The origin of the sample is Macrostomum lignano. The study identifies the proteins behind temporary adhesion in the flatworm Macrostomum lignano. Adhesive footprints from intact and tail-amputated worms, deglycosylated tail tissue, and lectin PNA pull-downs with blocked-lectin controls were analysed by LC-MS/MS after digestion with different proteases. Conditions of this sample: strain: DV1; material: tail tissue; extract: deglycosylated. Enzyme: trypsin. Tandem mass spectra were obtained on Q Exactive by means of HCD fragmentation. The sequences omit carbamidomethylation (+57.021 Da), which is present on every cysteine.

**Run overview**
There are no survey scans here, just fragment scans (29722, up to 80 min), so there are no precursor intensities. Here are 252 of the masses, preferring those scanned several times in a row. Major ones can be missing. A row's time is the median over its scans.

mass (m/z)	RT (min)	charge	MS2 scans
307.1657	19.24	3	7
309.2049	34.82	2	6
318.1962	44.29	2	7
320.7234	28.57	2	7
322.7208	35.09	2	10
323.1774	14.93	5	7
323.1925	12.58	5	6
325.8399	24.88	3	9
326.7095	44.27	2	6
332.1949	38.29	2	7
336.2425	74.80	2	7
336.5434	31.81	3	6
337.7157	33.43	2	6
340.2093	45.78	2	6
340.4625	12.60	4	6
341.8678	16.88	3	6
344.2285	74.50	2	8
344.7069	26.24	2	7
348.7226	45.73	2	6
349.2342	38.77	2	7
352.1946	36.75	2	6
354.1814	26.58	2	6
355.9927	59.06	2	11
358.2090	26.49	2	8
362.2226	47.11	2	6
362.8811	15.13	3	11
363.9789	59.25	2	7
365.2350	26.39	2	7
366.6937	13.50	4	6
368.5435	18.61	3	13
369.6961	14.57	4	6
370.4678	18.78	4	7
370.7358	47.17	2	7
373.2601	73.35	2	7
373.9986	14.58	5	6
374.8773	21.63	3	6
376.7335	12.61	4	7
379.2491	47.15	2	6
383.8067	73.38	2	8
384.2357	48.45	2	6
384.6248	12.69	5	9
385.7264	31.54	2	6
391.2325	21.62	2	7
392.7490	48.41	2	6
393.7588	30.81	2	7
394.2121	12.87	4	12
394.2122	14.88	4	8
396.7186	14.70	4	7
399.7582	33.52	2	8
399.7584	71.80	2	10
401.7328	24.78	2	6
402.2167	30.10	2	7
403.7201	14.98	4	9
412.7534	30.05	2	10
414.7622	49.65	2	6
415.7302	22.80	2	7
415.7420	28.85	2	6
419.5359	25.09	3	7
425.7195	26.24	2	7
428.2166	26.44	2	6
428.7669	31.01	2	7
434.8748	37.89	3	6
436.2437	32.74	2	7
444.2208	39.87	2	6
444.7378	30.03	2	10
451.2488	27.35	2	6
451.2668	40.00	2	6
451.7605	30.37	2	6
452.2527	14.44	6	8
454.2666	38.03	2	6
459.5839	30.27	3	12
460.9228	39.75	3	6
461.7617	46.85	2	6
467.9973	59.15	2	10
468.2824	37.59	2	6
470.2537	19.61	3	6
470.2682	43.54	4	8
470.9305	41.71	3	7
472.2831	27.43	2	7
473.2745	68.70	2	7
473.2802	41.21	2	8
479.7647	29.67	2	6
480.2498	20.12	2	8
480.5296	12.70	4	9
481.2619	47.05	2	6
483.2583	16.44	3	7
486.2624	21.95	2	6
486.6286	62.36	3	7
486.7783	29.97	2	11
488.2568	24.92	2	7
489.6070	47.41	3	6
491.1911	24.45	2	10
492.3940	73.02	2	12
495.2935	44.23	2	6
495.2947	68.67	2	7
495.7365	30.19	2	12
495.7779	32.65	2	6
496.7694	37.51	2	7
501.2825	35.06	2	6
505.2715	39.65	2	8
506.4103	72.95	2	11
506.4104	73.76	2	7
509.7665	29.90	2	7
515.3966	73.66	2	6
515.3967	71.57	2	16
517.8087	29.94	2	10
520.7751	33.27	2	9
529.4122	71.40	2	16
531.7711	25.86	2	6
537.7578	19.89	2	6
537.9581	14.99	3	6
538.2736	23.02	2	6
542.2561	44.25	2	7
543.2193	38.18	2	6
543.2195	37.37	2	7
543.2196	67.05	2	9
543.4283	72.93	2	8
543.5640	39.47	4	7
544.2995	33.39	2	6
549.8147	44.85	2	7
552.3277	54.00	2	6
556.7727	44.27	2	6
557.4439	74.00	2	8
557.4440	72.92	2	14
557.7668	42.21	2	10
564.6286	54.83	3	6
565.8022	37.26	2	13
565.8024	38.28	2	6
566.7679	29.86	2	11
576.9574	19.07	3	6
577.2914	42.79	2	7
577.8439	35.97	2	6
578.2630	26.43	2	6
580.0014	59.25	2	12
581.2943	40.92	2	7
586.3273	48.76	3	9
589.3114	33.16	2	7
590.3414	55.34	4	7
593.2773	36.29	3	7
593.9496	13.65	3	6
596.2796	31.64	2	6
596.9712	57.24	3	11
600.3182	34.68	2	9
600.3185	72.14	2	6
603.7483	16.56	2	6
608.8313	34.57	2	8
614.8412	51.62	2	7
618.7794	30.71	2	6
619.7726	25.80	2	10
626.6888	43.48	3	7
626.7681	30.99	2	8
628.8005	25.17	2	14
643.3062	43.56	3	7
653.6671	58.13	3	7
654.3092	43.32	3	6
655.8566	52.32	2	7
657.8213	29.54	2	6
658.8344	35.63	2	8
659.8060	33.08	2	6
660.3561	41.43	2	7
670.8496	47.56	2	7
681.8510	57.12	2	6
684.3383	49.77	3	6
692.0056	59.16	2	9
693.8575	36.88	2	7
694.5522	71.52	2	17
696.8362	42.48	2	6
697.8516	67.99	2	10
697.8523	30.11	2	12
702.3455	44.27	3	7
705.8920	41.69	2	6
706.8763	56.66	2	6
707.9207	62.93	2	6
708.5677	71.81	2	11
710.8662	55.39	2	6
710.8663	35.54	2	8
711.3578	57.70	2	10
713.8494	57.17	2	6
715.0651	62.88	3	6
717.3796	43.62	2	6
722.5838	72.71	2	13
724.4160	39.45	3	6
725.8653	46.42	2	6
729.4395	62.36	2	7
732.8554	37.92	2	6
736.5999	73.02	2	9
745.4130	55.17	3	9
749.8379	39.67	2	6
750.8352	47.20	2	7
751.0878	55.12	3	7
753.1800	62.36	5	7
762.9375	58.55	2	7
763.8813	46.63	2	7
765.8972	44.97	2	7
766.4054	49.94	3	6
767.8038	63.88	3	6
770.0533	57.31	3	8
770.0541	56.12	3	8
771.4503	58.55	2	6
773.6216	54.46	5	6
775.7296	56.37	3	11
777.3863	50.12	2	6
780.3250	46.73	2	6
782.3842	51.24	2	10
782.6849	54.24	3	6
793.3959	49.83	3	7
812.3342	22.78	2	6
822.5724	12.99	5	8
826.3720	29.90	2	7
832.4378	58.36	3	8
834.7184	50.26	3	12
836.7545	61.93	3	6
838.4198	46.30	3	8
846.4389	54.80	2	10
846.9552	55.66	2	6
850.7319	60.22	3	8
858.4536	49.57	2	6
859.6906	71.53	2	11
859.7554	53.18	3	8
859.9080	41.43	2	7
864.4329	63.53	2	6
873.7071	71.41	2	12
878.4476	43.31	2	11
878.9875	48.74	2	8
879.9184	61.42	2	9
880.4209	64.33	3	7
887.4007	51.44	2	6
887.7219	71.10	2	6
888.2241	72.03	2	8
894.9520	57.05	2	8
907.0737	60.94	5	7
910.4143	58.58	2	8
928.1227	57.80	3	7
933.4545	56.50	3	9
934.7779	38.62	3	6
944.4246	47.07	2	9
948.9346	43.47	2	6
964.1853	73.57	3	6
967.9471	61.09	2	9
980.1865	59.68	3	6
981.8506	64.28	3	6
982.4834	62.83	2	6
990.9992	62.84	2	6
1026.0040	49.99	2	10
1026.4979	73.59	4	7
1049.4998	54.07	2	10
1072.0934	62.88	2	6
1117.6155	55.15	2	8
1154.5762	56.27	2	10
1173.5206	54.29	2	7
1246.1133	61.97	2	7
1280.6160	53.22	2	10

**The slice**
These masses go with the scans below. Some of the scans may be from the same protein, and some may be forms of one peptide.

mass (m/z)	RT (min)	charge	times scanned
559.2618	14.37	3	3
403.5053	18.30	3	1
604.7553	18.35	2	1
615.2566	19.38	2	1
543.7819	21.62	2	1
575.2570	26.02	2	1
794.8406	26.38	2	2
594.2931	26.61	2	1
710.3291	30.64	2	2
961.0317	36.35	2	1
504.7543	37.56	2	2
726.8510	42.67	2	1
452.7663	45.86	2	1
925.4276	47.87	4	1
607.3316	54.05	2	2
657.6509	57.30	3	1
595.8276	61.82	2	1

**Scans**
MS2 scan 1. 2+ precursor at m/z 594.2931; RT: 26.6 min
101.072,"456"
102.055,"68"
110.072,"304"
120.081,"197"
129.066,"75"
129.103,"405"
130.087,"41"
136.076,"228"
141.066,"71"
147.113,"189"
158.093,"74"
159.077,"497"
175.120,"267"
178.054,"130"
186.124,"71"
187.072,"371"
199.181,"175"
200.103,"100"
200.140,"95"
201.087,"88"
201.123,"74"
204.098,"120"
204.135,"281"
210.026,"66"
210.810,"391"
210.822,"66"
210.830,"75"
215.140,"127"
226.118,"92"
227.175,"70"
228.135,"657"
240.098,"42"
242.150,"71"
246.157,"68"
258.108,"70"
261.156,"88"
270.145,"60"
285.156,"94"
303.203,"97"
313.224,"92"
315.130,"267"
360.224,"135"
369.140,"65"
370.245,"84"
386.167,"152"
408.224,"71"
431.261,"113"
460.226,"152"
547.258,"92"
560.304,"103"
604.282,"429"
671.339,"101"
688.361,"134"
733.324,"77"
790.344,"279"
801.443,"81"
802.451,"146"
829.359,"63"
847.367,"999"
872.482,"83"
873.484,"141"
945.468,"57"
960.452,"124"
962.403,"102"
Labelled peaks:
102.055: imm(E)
158.093: y1-NH3
175.120: y1
200.140: a3
228.135: b3
460.226: y6
547.258: y7
604.282: y8
733.324: y9
790.344: y10
829.359: y11-H2O
847.367: y11
960.452: y12
Peptide call: GGLLGGEGSGGGGGR [99%]

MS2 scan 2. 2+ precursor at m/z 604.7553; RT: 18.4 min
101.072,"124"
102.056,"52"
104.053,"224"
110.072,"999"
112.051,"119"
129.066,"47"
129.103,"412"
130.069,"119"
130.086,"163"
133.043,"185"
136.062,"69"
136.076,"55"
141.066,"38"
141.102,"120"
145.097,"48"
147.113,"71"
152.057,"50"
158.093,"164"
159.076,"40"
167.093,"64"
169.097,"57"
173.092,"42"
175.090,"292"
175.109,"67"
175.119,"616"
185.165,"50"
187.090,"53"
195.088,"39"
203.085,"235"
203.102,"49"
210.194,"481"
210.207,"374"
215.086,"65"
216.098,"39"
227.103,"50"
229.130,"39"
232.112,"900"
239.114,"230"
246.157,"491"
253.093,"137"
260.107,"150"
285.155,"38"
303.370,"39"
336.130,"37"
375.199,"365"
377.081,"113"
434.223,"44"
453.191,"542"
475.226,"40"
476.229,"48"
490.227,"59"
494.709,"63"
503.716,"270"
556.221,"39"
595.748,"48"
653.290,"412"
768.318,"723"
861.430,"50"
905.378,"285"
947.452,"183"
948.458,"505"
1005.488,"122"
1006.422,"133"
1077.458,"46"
Labelled peaks:
102.056: imm(E)
104.053: imm(M)
110.072: imm(H)
136.076: imm(Y)
145.097: internal AT-CO
158.093: y1-NH3
173.092: internal AT
175.090: a2
175.119: y1
203.085: b2
229.130: y2-NH3
239.114: internal TH
246.157: y2
253.093: internal HD
375.199: y3
453.191: y7(2+)
490.227: y4
494.709: y8-H2O(2+)
503.716: y8(2+)
556.221: b5
595.748: prec-H2O(2+)
653.290: y5
768.318: y6
905.378: y7
1006.422: y8
1077.458: y9
Peptide call: MATHDYDEAR [99%]

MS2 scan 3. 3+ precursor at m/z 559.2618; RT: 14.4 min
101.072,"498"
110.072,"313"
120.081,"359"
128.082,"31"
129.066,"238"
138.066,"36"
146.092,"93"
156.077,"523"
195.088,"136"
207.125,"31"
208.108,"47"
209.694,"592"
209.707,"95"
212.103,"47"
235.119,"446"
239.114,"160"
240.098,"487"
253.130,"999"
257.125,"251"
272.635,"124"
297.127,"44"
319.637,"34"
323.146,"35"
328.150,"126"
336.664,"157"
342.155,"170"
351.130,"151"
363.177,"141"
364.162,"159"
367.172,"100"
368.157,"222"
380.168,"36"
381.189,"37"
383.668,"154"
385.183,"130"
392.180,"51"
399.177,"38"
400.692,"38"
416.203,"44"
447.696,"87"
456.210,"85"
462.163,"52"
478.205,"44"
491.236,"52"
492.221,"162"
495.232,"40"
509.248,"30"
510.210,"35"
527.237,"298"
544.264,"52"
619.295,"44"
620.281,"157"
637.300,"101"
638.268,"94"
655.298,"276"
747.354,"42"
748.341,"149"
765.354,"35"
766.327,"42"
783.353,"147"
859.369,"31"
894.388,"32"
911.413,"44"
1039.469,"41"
Labelled peaks:
101.072: imm(Q)
110.072: imm(H)
120.081: imm(F)
138.066: y1-H2O
156.077: y1
195.088: internal GH
235.119: y2-H2O
253.130: y2
257.125: internal QQ
319.637: b6-NH3(2+)
323.146: internal HGQ
328.150: b6(2+)
342.155: b3
363.177: y3-H2O
364.162: y3-NH3
380.168: internal GHGQ
381.189: y3
383.668: b7-NH3(2+)
385.183: internal QQQ
392.180: b7(2+)
399.177: b4
447.696: b8-NH3(2+)
456.210: b8(2+)
491.236: y4-H2O
492.221: y4-NH3
509.248: y4
510.210: b5-NH3
527.237: b5
620.281: y5-NH3
637.300: y5
638.268: b6-NH3
655.298: b6
748.341: y6-NH3
765.354: y6
766.327: b7-NH3
783.353: b7
894.388: b8-NH3
911.413: b8
1039.469: b9
Peptide call: FGHGQQQQQQQQPH [99%]

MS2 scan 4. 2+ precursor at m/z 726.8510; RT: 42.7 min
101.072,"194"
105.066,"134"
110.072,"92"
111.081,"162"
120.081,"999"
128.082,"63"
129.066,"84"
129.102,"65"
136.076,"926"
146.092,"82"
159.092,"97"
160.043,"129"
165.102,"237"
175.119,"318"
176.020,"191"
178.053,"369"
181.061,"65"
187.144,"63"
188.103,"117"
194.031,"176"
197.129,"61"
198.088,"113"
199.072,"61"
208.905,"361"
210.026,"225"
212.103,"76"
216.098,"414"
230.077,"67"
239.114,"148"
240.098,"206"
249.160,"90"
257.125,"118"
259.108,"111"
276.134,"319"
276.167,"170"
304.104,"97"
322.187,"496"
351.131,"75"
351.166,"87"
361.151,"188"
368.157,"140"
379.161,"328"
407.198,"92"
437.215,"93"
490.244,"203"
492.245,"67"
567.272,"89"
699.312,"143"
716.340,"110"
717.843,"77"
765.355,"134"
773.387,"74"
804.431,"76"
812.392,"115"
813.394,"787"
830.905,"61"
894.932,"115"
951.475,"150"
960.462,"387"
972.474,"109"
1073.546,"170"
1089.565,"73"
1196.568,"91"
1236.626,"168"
Labelled peaks:
101.072: a1
120.081: imm(F)
175.119: y1
239.114: b2-H2O
240.098: b2-NH3
257.125: b2
322.187: y2
368.157: b3-NH3
437.215: y3
699.312: y5
717.843: prec-H2O(2+)
812.392: y6
1196.568: y9
Peptide call: QQQQQLFDDFR [90%]
Apparently also in the isolation window: NTYIFPPEPSMR (2+), giving b2 216.098, b3 379.161, y4 490.244, b4 492.245, y6 716.340, y7 813.394, y8 960.462, y9 1073.546

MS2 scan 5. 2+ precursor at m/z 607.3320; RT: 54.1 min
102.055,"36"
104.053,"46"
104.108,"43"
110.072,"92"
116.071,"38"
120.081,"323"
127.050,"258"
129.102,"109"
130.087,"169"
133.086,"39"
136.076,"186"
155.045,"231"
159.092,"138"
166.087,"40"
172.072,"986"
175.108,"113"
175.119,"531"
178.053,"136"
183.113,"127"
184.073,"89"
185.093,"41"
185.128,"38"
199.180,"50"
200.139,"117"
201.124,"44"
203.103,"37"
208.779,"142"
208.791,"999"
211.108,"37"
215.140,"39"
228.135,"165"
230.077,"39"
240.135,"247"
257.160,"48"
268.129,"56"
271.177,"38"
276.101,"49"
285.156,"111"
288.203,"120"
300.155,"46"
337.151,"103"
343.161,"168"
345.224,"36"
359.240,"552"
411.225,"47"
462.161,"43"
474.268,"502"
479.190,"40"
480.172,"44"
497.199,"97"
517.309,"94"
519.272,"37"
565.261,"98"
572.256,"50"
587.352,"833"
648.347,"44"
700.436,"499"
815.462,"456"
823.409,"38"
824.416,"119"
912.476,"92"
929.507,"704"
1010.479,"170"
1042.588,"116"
Labelled peaks:
155.045: b2-NH3
172.072: b2
175.119: y1
185.128: internal AI
200.139: internal NL-CO
228.135: internal NL
230.077: internal ND
257.160: a3
268.129: b3-NH3
271.177: y2-NH3
285.156: b3
288.203: y2
300.155: internal LDA
343.161: internal LND
359.240: y3
474.268: y4
497.199: b5-NH3
587.352: y5
700.436: y6
815.462: y7
912.476: y8-NH3
929.507: y8
1042.588: y9
Peptide call: GNLNDILDAIR [99%]

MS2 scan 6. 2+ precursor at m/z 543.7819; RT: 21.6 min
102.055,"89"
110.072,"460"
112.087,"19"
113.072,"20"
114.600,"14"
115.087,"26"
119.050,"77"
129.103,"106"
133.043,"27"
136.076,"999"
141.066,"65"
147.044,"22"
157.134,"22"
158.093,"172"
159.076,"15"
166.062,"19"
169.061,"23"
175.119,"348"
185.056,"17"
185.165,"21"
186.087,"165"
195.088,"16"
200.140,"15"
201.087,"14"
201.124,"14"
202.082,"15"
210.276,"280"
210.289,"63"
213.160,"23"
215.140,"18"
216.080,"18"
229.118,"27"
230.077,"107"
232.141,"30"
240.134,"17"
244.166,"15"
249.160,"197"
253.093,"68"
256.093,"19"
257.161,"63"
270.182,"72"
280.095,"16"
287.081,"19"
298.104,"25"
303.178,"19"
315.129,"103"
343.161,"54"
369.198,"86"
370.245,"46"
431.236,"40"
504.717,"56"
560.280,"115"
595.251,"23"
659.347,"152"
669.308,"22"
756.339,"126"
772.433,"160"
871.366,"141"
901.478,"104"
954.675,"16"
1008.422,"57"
Labelled peaks:
102.055: imm(E)
112.087: imm(R-NH3)
158.093: a2
169.061: b2-NH3
175.119: y1
186.087: b2
298.104: b3-NH3
303.178: y2
315.129: b3
431.236: y3
560.280: y4
659.347: y5
772.433: y6
901.478: y7
Peptide call: NAELVEQQR [99%]

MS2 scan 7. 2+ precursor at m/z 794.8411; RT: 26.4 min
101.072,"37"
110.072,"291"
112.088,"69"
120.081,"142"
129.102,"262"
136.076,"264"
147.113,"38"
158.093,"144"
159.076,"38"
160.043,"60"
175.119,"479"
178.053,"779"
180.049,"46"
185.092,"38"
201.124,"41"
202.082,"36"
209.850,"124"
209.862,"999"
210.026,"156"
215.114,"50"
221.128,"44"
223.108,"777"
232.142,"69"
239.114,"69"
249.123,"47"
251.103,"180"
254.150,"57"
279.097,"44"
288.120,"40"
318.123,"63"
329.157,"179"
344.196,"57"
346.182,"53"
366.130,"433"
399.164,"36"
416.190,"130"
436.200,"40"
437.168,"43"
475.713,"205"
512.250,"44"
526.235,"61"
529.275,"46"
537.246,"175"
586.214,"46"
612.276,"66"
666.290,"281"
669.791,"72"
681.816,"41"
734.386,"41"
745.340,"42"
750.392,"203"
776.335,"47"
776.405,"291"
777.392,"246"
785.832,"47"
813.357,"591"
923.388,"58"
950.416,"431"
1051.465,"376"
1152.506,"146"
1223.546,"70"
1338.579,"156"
Labelled peaks:
110.072: imm(H)
112.088: imm(R-NH3)
120.081: imm(F)
136.076: imm(Y)
158.093: y1-NH3
175.119: y1
223.108: a2
239.114: internal TH
251.103: b2
279.097: internal YD
288.120: internal DAT
318.123: y2-NH3
366.130: b3
436.200: y3
437.168: b4
475.713: y7(2+)
526.235: y8(2+)
537.246: y4
612.276: y10(2+)
666.290: y5
669.791: y11(2+)
785.832: prec-H2O(2+)
813.357: y6
923.388: b8
950.416: y7
1051.465: y8
1152.506: y9
1223.546: y10
1338.579: y11
Peptide call: SYDATTHFETTCR [99%]

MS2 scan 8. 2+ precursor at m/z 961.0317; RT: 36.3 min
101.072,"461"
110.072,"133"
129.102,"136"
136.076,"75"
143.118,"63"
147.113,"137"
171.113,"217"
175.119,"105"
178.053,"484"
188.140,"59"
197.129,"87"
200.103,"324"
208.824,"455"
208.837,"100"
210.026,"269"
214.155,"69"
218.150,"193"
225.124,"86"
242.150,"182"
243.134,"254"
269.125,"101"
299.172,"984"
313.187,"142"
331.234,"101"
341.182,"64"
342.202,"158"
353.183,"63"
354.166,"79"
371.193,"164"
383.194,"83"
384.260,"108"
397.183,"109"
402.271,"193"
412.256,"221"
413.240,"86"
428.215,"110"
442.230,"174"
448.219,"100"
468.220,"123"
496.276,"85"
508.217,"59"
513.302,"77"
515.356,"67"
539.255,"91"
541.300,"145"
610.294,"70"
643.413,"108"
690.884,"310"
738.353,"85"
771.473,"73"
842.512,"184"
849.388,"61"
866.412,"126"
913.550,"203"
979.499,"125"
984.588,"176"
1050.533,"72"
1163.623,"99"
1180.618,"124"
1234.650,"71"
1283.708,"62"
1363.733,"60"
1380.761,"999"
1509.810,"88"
Labelled peaks:
101.072: imm(Q)
129.102: y1-H2O
143.118: a2
147.113: y1
171.113: b2
200.103: internal AQ
214.155: internal QL-CO
218.150: y2
225.124: internal LE-H2O
242.150: internal QL
243.134: internal LE
269.125: internal PGN
299.172: b3
313.187: internal AQL
331.234: y3
353.183: internal QLE-H2O
371.193: internal QLE
384.260: y4-H2O
397.183: internal PGNQ
402.271: y4
412.256: b4
442.230: internal AQLE
468.220: internal PGNQA
513.302: a5
515.356: y5
539.255: internal PGNQAA
541.300: b5
643.413: y6
690.884: y14(2+)
771.473: y7
842.512: y8
913.550: y9
984.588: y10
1283.708: y13
1363.733: y14-NH3
1380.761: y14
1509.810: y15
Peptide call: VAQLEPGNQAAAQQIALAK [99%]

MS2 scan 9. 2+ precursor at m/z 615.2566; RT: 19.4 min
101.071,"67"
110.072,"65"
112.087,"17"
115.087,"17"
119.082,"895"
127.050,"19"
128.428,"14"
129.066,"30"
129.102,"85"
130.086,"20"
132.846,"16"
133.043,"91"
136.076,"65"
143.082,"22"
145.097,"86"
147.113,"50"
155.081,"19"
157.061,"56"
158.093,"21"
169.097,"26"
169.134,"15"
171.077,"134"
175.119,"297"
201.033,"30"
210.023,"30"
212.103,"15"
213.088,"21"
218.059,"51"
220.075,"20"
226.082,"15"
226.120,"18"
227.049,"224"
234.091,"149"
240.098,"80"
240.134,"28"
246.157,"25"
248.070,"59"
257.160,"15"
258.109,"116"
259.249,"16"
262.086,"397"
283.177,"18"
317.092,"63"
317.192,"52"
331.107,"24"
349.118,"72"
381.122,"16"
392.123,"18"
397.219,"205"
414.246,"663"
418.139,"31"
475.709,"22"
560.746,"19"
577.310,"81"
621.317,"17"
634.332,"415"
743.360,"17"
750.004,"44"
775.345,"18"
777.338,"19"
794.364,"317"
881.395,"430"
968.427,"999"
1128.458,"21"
Labelled peaks:
112.087: imm(R-NH3)
115.087: internal AA-CO
133.043: imm(C(cam))
136.076: imm(Y)
143.082: internal AA
158.093: y1-NH3
169.097: internal PA
175.119: y1
218.059: internal CG
220.075: internal CS-CO
234.091: a2
240.134: internal PAA
246.157: y2
248.070: internal CS
262.086: b2
317.192: y3
331.107: b3-H2O
349.118: b3
381.122: internal CGY
392.123: internal SSCG
397.219: y4-NH3
414.246: y4
418.139: b4-H2O
475.709: y9-H2O(2+)
577.310: y5
634.332: y6
777.338: y7-NH3
794.364: y7
881.395: y8
968.427: y9
1128.458: y10
Peptide call: TCSSCGYPAAR [99%]

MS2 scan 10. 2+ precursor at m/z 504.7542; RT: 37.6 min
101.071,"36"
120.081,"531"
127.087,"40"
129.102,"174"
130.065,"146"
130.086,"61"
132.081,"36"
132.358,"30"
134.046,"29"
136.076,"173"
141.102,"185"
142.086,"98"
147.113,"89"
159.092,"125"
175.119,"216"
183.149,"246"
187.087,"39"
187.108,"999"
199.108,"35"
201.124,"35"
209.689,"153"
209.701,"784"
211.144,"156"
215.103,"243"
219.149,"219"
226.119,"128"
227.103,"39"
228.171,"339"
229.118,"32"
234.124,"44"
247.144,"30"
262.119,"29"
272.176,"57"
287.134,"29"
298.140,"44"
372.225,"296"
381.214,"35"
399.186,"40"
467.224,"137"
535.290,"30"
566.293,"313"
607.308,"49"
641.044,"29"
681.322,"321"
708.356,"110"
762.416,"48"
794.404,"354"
Labelled peaks:
136.076: imm(Y)
175.119: y1
187.108: a2
215.103: b2
287.134: y2-NH3
467.224: y3
566.293: y4
681.322: y5
794.404: y6
Peptide call: DVLDVYER [99%]

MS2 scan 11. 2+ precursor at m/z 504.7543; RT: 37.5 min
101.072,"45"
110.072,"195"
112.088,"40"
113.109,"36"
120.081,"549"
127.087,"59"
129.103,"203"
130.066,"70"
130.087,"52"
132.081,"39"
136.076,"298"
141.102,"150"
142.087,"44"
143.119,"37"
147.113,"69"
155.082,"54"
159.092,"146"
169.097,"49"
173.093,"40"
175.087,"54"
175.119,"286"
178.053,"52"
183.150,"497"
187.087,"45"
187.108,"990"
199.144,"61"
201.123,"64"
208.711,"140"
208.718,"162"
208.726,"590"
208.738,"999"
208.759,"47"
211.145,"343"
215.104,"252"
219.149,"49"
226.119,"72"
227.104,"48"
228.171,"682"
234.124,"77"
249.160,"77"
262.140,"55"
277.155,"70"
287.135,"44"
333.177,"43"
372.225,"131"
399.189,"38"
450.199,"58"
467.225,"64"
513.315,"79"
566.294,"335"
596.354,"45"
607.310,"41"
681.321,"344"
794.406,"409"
Same precursor as scan 10 and at about the same time. The peaks in common include scan 10's b2, y1, y3, y4, y5 and y6.
Labelled peaks:
112.088: imm(R-NH3)
136.076: imm(Y)
175.119: y1
187.108: a2
215.104: b2
287.135: y2-NH3
450.199: y3-NH3
467.225: y3
566.294: y4
681.321: y5
794.406: y6
Peptide call: DVLDVYER [99%]

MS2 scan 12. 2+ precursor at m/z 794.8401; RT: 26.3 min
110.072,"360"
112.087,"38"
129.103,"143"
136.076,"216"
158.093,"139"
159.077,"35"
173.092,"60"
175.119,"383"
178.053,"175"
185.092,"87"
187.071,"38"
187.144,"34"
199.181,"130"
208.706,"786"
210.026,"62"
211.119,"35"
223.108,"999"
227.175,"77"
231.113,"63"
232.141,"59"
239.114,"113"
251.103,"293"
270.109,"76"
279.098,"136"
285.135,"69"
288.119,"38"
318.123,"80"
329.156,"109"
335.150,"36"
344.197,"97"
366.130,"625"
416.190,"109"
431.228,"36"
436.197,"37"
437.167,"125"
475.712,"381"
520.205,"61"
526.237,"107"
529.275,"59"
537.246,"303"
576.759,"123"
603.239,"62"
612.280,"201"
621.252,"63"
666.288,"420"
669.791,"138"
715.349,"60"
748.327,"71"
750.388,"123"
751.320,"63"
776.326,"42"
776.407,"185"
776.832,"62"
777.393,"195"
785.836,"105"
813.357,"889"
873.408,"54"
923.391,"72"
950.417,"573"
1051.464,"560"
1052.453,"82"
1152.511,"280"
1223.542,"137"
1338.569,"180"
Same precursor as scan 7 and at about the same time. The peaks in common include that scan's y7(2+), y8, y8(2+), y9, y10, y10(2+), y11 and y11(2+).
Labelled peaks:
110.072: imm(H)
112.087: imm(R-NH3)
136.076: imm(Y)
158.093: y1-NH3
159.077: internal DA-CO
173.092: internal AT
175.119: y1
187.071: internal DA
211.119: internal TH-CO
223.108: a2
239.114: internal TH
251.103: b2
270.109: internal DAT-H2O
279.098: internal YD
285.135: internal HF
288.119: internal DAT
318.123: y2-NH3
335.150: y2
366.130: b3
436.197: y3
437.167: b4
475.712: y7(2+)
520.205: b5-H2O
526.237: y8(2+)
537.246: y4
576.759: y9(2+)
612.280: y10(2+)
621.252: b6-H2O
666.288: y5
669.791: y11(2+)
748.327: a7
751.320: y12(2+)
776.326: b7
785.836: prec-H2O(2+)
813.357: y6
923.391: b8
950.417: y7
1051.464: y8
1152.511: y9
1223.542: y10
1338.569: y11
Peptide call: SYDATTHFETTCR [99%]

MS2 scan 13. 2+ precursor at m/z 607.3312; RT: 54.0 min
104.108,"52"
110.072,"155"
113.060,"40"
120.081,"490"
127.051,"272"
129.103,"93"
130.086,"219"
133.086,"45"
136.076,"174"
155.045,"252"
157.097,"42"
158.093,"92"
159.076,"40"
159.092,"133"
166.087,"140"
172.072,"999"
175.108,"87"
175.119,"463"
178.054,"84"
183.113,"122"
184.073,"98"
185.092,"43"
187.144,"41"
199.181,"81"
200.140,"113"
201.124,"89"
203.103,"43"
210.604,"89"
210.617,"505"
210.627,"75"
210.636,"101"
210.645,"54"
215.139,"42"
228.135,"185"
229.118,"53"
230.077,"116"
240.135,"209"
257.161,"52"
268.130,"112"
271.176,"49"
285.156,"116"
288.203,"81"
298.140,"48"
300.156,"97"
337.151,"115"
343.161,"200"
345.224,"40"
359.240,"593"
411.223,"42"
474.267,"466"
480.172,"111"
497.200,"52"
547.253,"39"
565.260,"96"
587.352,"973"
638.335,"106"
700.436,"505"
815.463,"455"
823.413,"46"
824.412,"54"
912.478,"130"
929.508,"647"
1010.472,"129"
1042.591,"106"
Same precursor as scan 5 and at about the same time. The peaks in common include that scan's y2, y3, y4, y5, y6, y7, y8 and y9.
Labelled peaks:
155.045: b2-NH3
158.093: y1-NH3
172.072: b2
175.119: y1
200.140: internal NL-CO
201.124: internal DI-CO
228.135: internal NL
229.118: internal DI
230.077: internal ND
257.161: a3
268.130: b3-NH3
271.176: y2-NH3
285.156: b3
288.203: y2
300.156: internal LDA
343.161: internal LND
359.240: y3
474.267: y4
497.200: b5-NH3
587.352: y5
700.436: y6
815.463: y7
912.478: y8-NH3
929.508: y8
1042.591: y9
Peptide call: GNLNDILDAIR [99%]

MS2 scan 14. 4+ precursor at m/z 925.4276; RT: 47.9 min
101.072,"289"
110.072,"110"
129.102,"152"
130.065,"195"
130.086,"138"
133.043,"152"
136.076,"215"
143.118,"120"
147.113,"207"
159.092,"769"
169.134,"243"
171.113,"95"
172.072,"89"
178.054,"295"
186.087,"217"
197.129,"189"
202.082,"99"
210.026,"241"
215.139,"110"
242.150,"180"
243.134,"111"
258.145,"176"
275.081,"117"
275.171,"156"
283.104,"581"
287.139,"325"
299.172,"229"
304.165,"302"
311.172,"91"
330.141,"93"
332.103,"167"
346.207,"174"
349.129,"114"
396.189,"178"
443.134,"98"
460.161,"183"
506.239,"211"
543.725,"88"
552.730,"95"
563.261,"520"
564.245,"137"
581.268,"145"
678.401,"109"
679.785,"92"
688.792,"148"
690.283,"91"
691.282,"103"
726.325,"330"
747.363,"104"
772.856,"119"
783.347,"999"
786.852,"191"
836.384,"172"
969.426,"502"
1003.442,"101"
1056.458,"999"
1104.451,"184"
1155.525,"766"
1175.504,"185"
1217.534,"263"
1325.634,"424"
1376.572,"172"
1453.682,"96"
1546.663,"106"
Labelled peaks: none made
Peptide call: unknown

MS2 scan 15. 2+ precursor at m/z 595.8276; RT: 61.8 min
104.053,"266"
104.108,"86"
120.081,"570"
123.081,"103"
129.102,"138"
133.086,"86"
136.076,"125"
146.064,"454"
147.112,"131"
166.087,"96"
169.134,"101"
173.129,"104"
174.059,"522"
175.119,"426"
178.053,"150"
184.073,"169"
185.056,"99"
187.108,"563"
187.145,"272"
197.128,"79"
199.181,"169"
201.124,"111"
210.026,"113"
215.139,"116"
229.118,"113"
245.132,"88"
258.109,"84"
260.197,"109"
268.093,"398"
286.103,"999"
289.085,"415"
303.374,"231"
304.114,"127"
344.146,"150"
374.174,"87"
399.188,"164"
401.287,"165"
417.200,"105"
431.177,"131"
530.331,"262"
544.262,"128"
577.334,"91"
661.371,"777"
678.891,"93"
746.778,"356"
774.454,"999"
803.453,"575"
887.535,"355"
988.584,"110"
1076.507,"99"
Labelled peaks: none made
Peptide call: unidentified

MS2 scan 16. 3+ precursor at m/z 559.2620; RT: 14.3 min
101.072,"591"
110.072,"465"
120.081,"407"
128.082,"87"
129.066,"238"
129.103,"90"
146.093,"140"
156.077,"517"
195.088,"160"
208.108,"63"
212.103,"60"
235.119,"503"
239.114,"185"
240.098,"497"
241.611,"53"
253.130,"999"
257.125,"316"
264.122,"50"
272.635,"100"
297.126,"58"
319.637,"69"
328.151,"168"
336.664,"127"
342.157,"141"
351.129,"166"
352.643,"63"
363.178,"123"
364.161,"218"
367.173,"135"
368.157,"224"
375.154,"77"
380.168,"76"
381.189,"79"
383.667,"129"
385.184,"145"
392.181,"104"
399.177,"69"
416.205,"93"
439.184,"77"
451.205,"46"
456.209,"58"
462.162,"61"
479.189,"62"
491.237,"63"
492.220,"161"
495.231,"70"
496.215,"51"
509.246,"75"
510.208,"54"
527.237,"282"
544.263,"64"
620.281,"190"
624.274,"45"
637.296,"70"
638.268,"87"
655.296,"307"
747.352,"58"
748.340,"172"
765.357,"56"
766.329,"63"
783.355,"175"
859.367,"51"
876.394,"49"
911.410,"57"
Same precursor as scan 3 and at about the same time. Shared peaks include that scan's b7(2+), b8, b8(2+), y1, y2, y3, y4 and y6.
Labelled peaks:
101.072: imm(Q)
110.072: imm(H)
120.081: imm(F)
156.077: y1
195.088: internal GH
235.119: y2-H2O
253.130: y2
257.125: internal QQ
264.122: b5(2+)
319.637: b6-NH3(2+)
328.151: b6(2+)
342.157: b3
363.178: y3-H2O
364.161: y3-NH3
380.168: internal GHGQ
381.189: y3
383.667: b7-NH3(2+)
385.184: internal QQQ
392.181: b7(2+)
399.177: b4
451.205: internal HGQQ
456.209: b8(2+)
491.237: y4-H2O
492.220: y4-NH3
509.246: y4
510.208: b5-NH3
527.237: b5
620.281: y5-NH3
638.268: b6-NH3
655.296: b6
748.340: y6-NH3
765.357: y6
766.329: b7-NH3
783.355: b7
876.394: y7-NH3
911.410: b8
Peptide call: FGHGQQQQQQQQPH [99%]

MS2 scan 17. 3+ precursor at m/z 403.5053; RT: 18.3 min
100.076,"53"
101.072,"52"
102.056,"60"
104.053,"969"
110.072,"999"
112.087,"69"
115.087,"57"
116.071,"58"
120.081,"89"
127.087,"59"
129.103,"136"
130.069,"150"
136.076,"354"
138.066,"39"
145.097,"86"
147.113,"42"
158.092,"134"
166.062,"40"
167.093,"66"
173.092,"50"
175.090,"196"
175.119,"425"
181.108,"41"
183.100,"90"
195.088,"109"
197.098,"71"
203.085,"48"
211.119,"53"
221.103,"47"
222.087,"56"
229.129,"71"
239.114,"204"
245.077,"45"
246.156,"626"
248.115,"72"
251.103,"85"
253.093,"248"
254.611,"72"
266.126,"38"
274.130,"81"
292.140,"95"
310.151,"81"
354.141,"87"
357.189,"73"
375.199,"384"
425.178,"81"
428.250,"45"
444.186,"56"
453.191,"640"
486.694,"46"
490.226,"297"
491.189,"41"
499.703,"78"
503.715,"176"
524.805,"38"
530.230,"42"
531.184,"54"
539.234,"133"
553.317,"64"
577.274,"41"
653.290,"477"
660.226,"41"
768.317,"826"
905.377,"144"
The same neutral mass as scan 2, in a different charge state and at about the same time. Recurring here: scan 2's y2, y3, y4, y5, y6, y7, y7(2+) and y8(2+).
Labelled peaks:
102.056: imm(E)
104.053: imm(M)
110.072: imm(H)
112.087: imm(R-NH3)
136.076: imm(Y)
145.097: internal AT-CO
158.092: y1-NH3
173.092: internal AT
175.090: a2
175.119: y1
203.085: b2
211.119: internal TH-CO
221.103: internal TH-H2O
229.129: y2-NH3
239.114: internal TH
245.077: internal DE
246.156: y2
253.093: internal HD
292.140: internal ATH-H2O
310.151: internal ATH
354.141: internal THD
357.189: y3-H2O
375.199: y3
425.178: internal ATHD
444.186: y7-H2O(2+)
453.191: y7(2+)
490.226: y4
503.715: y8(2+)
530.230: y9-H2O(2+)
531.184: internal HDYD
539.234: y9(2+)
653.290: y5
768.317: y6
905.377: y7
Peptide call: MATHDYDEAR [99%]

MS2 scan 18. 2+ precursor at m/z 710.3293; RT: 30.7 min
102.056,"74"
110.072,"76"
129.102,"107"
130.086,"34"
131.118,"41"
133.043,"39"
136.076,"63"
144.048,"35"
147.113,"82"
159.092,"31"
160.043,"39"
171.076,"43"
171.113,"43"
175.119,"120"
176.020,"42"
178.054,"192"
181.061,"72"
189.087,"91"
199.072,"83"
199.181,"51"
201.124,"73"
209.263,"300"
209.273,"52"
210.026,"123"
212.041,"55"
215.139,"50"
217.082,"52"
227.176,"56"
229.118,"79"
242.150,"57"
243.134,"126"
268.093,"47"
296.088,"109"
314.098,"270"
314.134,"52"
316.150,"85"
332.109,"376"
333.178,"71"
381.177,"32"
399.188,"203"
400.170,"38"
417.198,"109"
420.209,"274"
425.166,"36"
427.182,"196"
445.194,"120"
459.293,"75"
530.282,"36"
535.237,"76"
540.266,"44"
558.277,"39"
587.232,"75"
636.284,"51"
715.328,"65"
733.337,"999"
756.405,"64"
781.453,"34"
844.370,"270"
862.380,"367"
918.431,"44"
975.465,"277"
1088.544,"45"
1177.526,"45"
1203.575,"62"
Labelled peaks:
102.056: a1
129.102: y1-H2O
130.086: y1-NH3
147.113: y1
189.087: a2
199.072: b2-H2O
199.181: internal LL-CO
201.124: internal DL-CO
215.139: internal LE-CO
217.082: b2
227.176: internal LL
229.118: internal DL
243.134: internal LE
314.098: b3-H2O
314.134: internal PTD
316.150: y3-NH3
332.109: b3
333.178: y3
417.198: a4
420.209: y4
427.182: b4-H2O
445.194: b4
530.282: a5
535.237: y5
540.266: b5-H2O
558.277: b5
587.232: internal PTDSGE
636.284: y6
715.328: y7-H2O
733.337: y7
844.370: y8-H2O
862.380: y8
975.465: y9
1088.544: y10
1203.575: y11
Peptide call: ESDLLEPTDSGEK [99%]

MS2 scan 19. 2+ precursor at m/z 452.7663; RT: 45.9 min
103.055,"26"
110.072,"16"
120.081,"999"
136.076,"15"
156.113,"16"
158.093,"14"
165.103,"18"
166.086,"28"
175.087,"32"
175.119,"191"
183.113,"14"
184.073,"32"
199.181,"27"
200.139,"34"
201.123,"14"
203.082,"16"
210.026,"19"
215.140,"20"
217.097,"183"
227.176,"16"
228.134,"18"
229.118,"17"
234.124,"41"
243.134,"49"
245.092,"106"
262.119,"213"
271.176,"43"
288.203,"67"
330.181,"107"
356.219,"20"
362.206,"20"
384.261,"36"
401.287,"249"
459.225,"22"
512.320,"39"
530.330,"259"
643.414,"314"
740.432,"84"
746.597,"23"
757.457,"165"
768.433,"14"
Labelled peaks:
120.081: imm(F)
158.093: y1-NH3
175.119: y1
199.181: internal LI-CO
200.139: internal NI-CO
215.140: internal IE-CO
227.176: internal LI
228.134: internal NI
234.124: a2
243.134: internal IE
245.092: b2-NH3
262.119: b2
271.176: y2-NH3
288.203: y2
356.219: internal IEL
384.261: y3-NH3
401.287: y3
512.320: y4-H2O
530.330: y4
643.414: y5
740.432: y6-NH3
757.457: y6
Peptide call: FNIELIR [98%]

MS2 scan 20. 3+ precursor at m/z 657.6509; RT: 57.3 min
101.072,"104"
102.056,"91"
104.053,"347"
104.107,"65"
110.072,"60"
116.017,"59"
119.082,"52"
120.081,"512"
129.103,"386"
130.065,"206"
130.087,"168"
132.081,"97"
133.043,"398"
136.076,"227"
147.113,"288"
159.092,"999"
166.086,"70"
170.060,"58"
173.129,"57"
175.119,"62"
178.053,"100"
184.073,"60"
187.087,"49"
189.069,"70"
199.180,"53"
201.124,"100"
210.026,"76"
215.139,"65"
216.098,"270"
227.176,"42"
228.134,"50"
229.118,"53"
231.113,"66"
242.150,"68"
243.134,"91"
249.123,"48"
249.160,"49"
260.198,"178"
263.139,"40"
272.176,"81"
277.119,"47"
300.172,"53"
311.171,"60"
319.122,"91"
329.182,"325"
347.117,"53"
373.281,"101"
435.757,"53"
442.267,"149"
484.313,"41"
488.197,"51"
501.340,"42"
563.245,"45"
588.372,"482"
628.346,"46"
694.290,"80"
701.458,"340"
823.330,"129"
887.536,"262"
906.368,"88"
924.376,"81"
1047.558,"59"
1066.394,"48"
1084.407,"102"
Labelled peaks:
101.072: imm(Q)
102.056: imm(E)
104.053: imm(M)
120.081: imm(F)
129.103: y1-H2O
130.087: y1-NH3
133.043: imm(C(cam))
147.113: y1
159.092: imm(W)
173.129: internal LS-CO
189.069: b2
199.180: internal LI-CO
201.124: internal LS
216.098: internal SQ
227.176: internal LI
242.150: internal QL
260.198: y2
272.176: internal WL-CO
300.172: internal WL
311.171: internal LSQ-H2O
319.122: internal CW-CO
329.182: internal LSQ
347.117: internal CW
373.281: y3
435.757: y7-NH3(2+)
442.267: internal LSQL
484.313: y4-NH3
488.197: internal KDDE
501.340: y4
588.372: y5
694.290: b6
701.458: y6
823.330: b7
887.536: y7
906.368: b8-H2O
924.376: b8
1047.558: y8
1066.394: b9-H2O
1084.407: b9
Peptide call: MGFKDDETCWLSQLIK [99%]

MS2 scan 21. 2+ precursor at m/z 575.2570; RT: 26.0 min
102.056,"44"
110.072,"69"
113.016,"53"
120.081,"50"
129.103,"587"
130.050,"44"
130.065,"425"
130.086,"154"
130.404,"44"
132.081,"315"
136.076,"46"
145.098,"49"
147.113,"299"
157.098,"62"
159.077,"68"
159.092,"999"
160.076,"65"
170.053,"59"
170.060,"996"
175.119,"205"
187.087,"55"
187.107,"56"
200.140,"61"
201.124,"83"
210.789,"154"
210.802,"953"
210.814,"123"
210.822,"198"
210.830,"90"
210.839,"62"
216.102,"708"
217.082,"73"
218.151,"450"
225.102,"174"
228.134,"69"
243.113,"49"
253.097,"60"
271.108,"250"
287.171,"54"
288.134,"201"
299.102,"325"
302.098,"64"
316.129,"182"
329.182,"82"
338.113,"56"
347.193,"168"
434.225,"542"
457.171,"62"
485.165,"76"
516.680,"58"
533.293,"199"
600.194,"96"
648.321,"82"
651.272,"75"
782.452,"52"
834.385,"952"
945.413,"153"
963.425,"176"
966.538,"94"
Labelled peaks:
102.056: imm(E)
129.103: y1-H2O
130.086: y1-NH3
147.113: y1
159.092: imm(W)
200.140: y2-H2O
201.124: y2-NH3
218.151: y2
288.134: a2
302.098: internal GED
316.129: b2
329.182: y3-H2O
347.193: y3
434.225: y4
533.293: y5
648.321: y6
834.385: y8
945.413: y9-H2O
963.425: y9
Peptide call: WEGEDVSEAK [99%]

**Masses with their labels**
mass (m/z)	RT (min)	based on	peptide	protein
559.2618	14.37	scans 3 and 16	FGHGQQQQQQQQPH	ZZ-type domain-containing protein (A0A267FG52)
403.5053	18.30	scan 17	MATHDYDEAR	peptidylprolyl isomerase (A0A267GFL2)
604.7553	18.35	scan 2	MATHDYDEAR	peptidylprolyl isomerase (A0A267GFL2)
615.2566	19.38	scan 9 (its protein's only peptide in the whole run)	TCSSCGYPAAR	Ribosomal protein L37 (A0A267E9J8) (rests on one peptide)
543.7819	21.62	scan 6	NAELVEQQR	Radial spoke head protein 3 homolog (A0A1I8HW35)
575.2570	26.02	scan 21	WEGEDVSEAK	peptidylprolyl isomerase (A0A267GFL2)
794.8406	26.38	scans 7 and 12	SYDATTHFETTCR	Uncharacterized protein (A0A267FLR4)
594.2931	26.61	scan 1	GGLLGGEGSGGGGGR	ZZ-type domain-containing protein (A0A267FG52)
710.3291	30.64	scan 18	ESDLLEPTDSGEK	Uncharacterized protein (A0A267FLR4)
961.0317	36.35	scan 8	VAQLEPGNQAAAQQIALAK	peptidylprolyl isomerase (A0A267GFL2)
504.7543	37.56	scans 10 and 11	DVLDVYER	Uncharacterized protein (A0A267FLR4)
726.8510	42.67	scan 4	QQQQQLFDDFR	ZZ-type domain-containing protein (A0A267FG52)
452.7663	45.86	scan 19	FNIELIR	peptidylprolyl isomerase (A0A267GFL2)
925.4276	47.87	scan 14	unknown	-
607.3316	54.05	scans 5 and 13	GNLNDILDAIR	ZZ-type domain-containing protein (A0A267FG52)
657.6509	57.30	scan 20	MGFKDDETCWLSQLIK	ZZ-type domain-containing protein (A0A267FG52)
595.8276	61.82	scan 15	unknown	-

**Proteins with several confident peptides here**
- Scans 1, 3, 4, 5, 13, 16 and 20: 5 peptides of ZZ-type domain-containing protein (BOX15_Mlig024250g1, A0A267FG52). These scans cover residues 66-76, 216-230, 245-258, 482-497 and 501-511 of its 522 residues.
- Scans 2, 8, 17, 19 and 21: 4 peptides of peptidylprolyl isomerase (BOX15_Mlig019217g1, A0A267GFL2). These scans cover residues 145-161, 377-386 and 392-410 of its 465 residues.
- Scans 7, 10, 11, 12 and 18: 3 peptides of Uncharacterized protein (BOX15_Mlig017167g1, A0A267FLR4). These scans cover residues 383-395 and 403-423 of its 444 residues.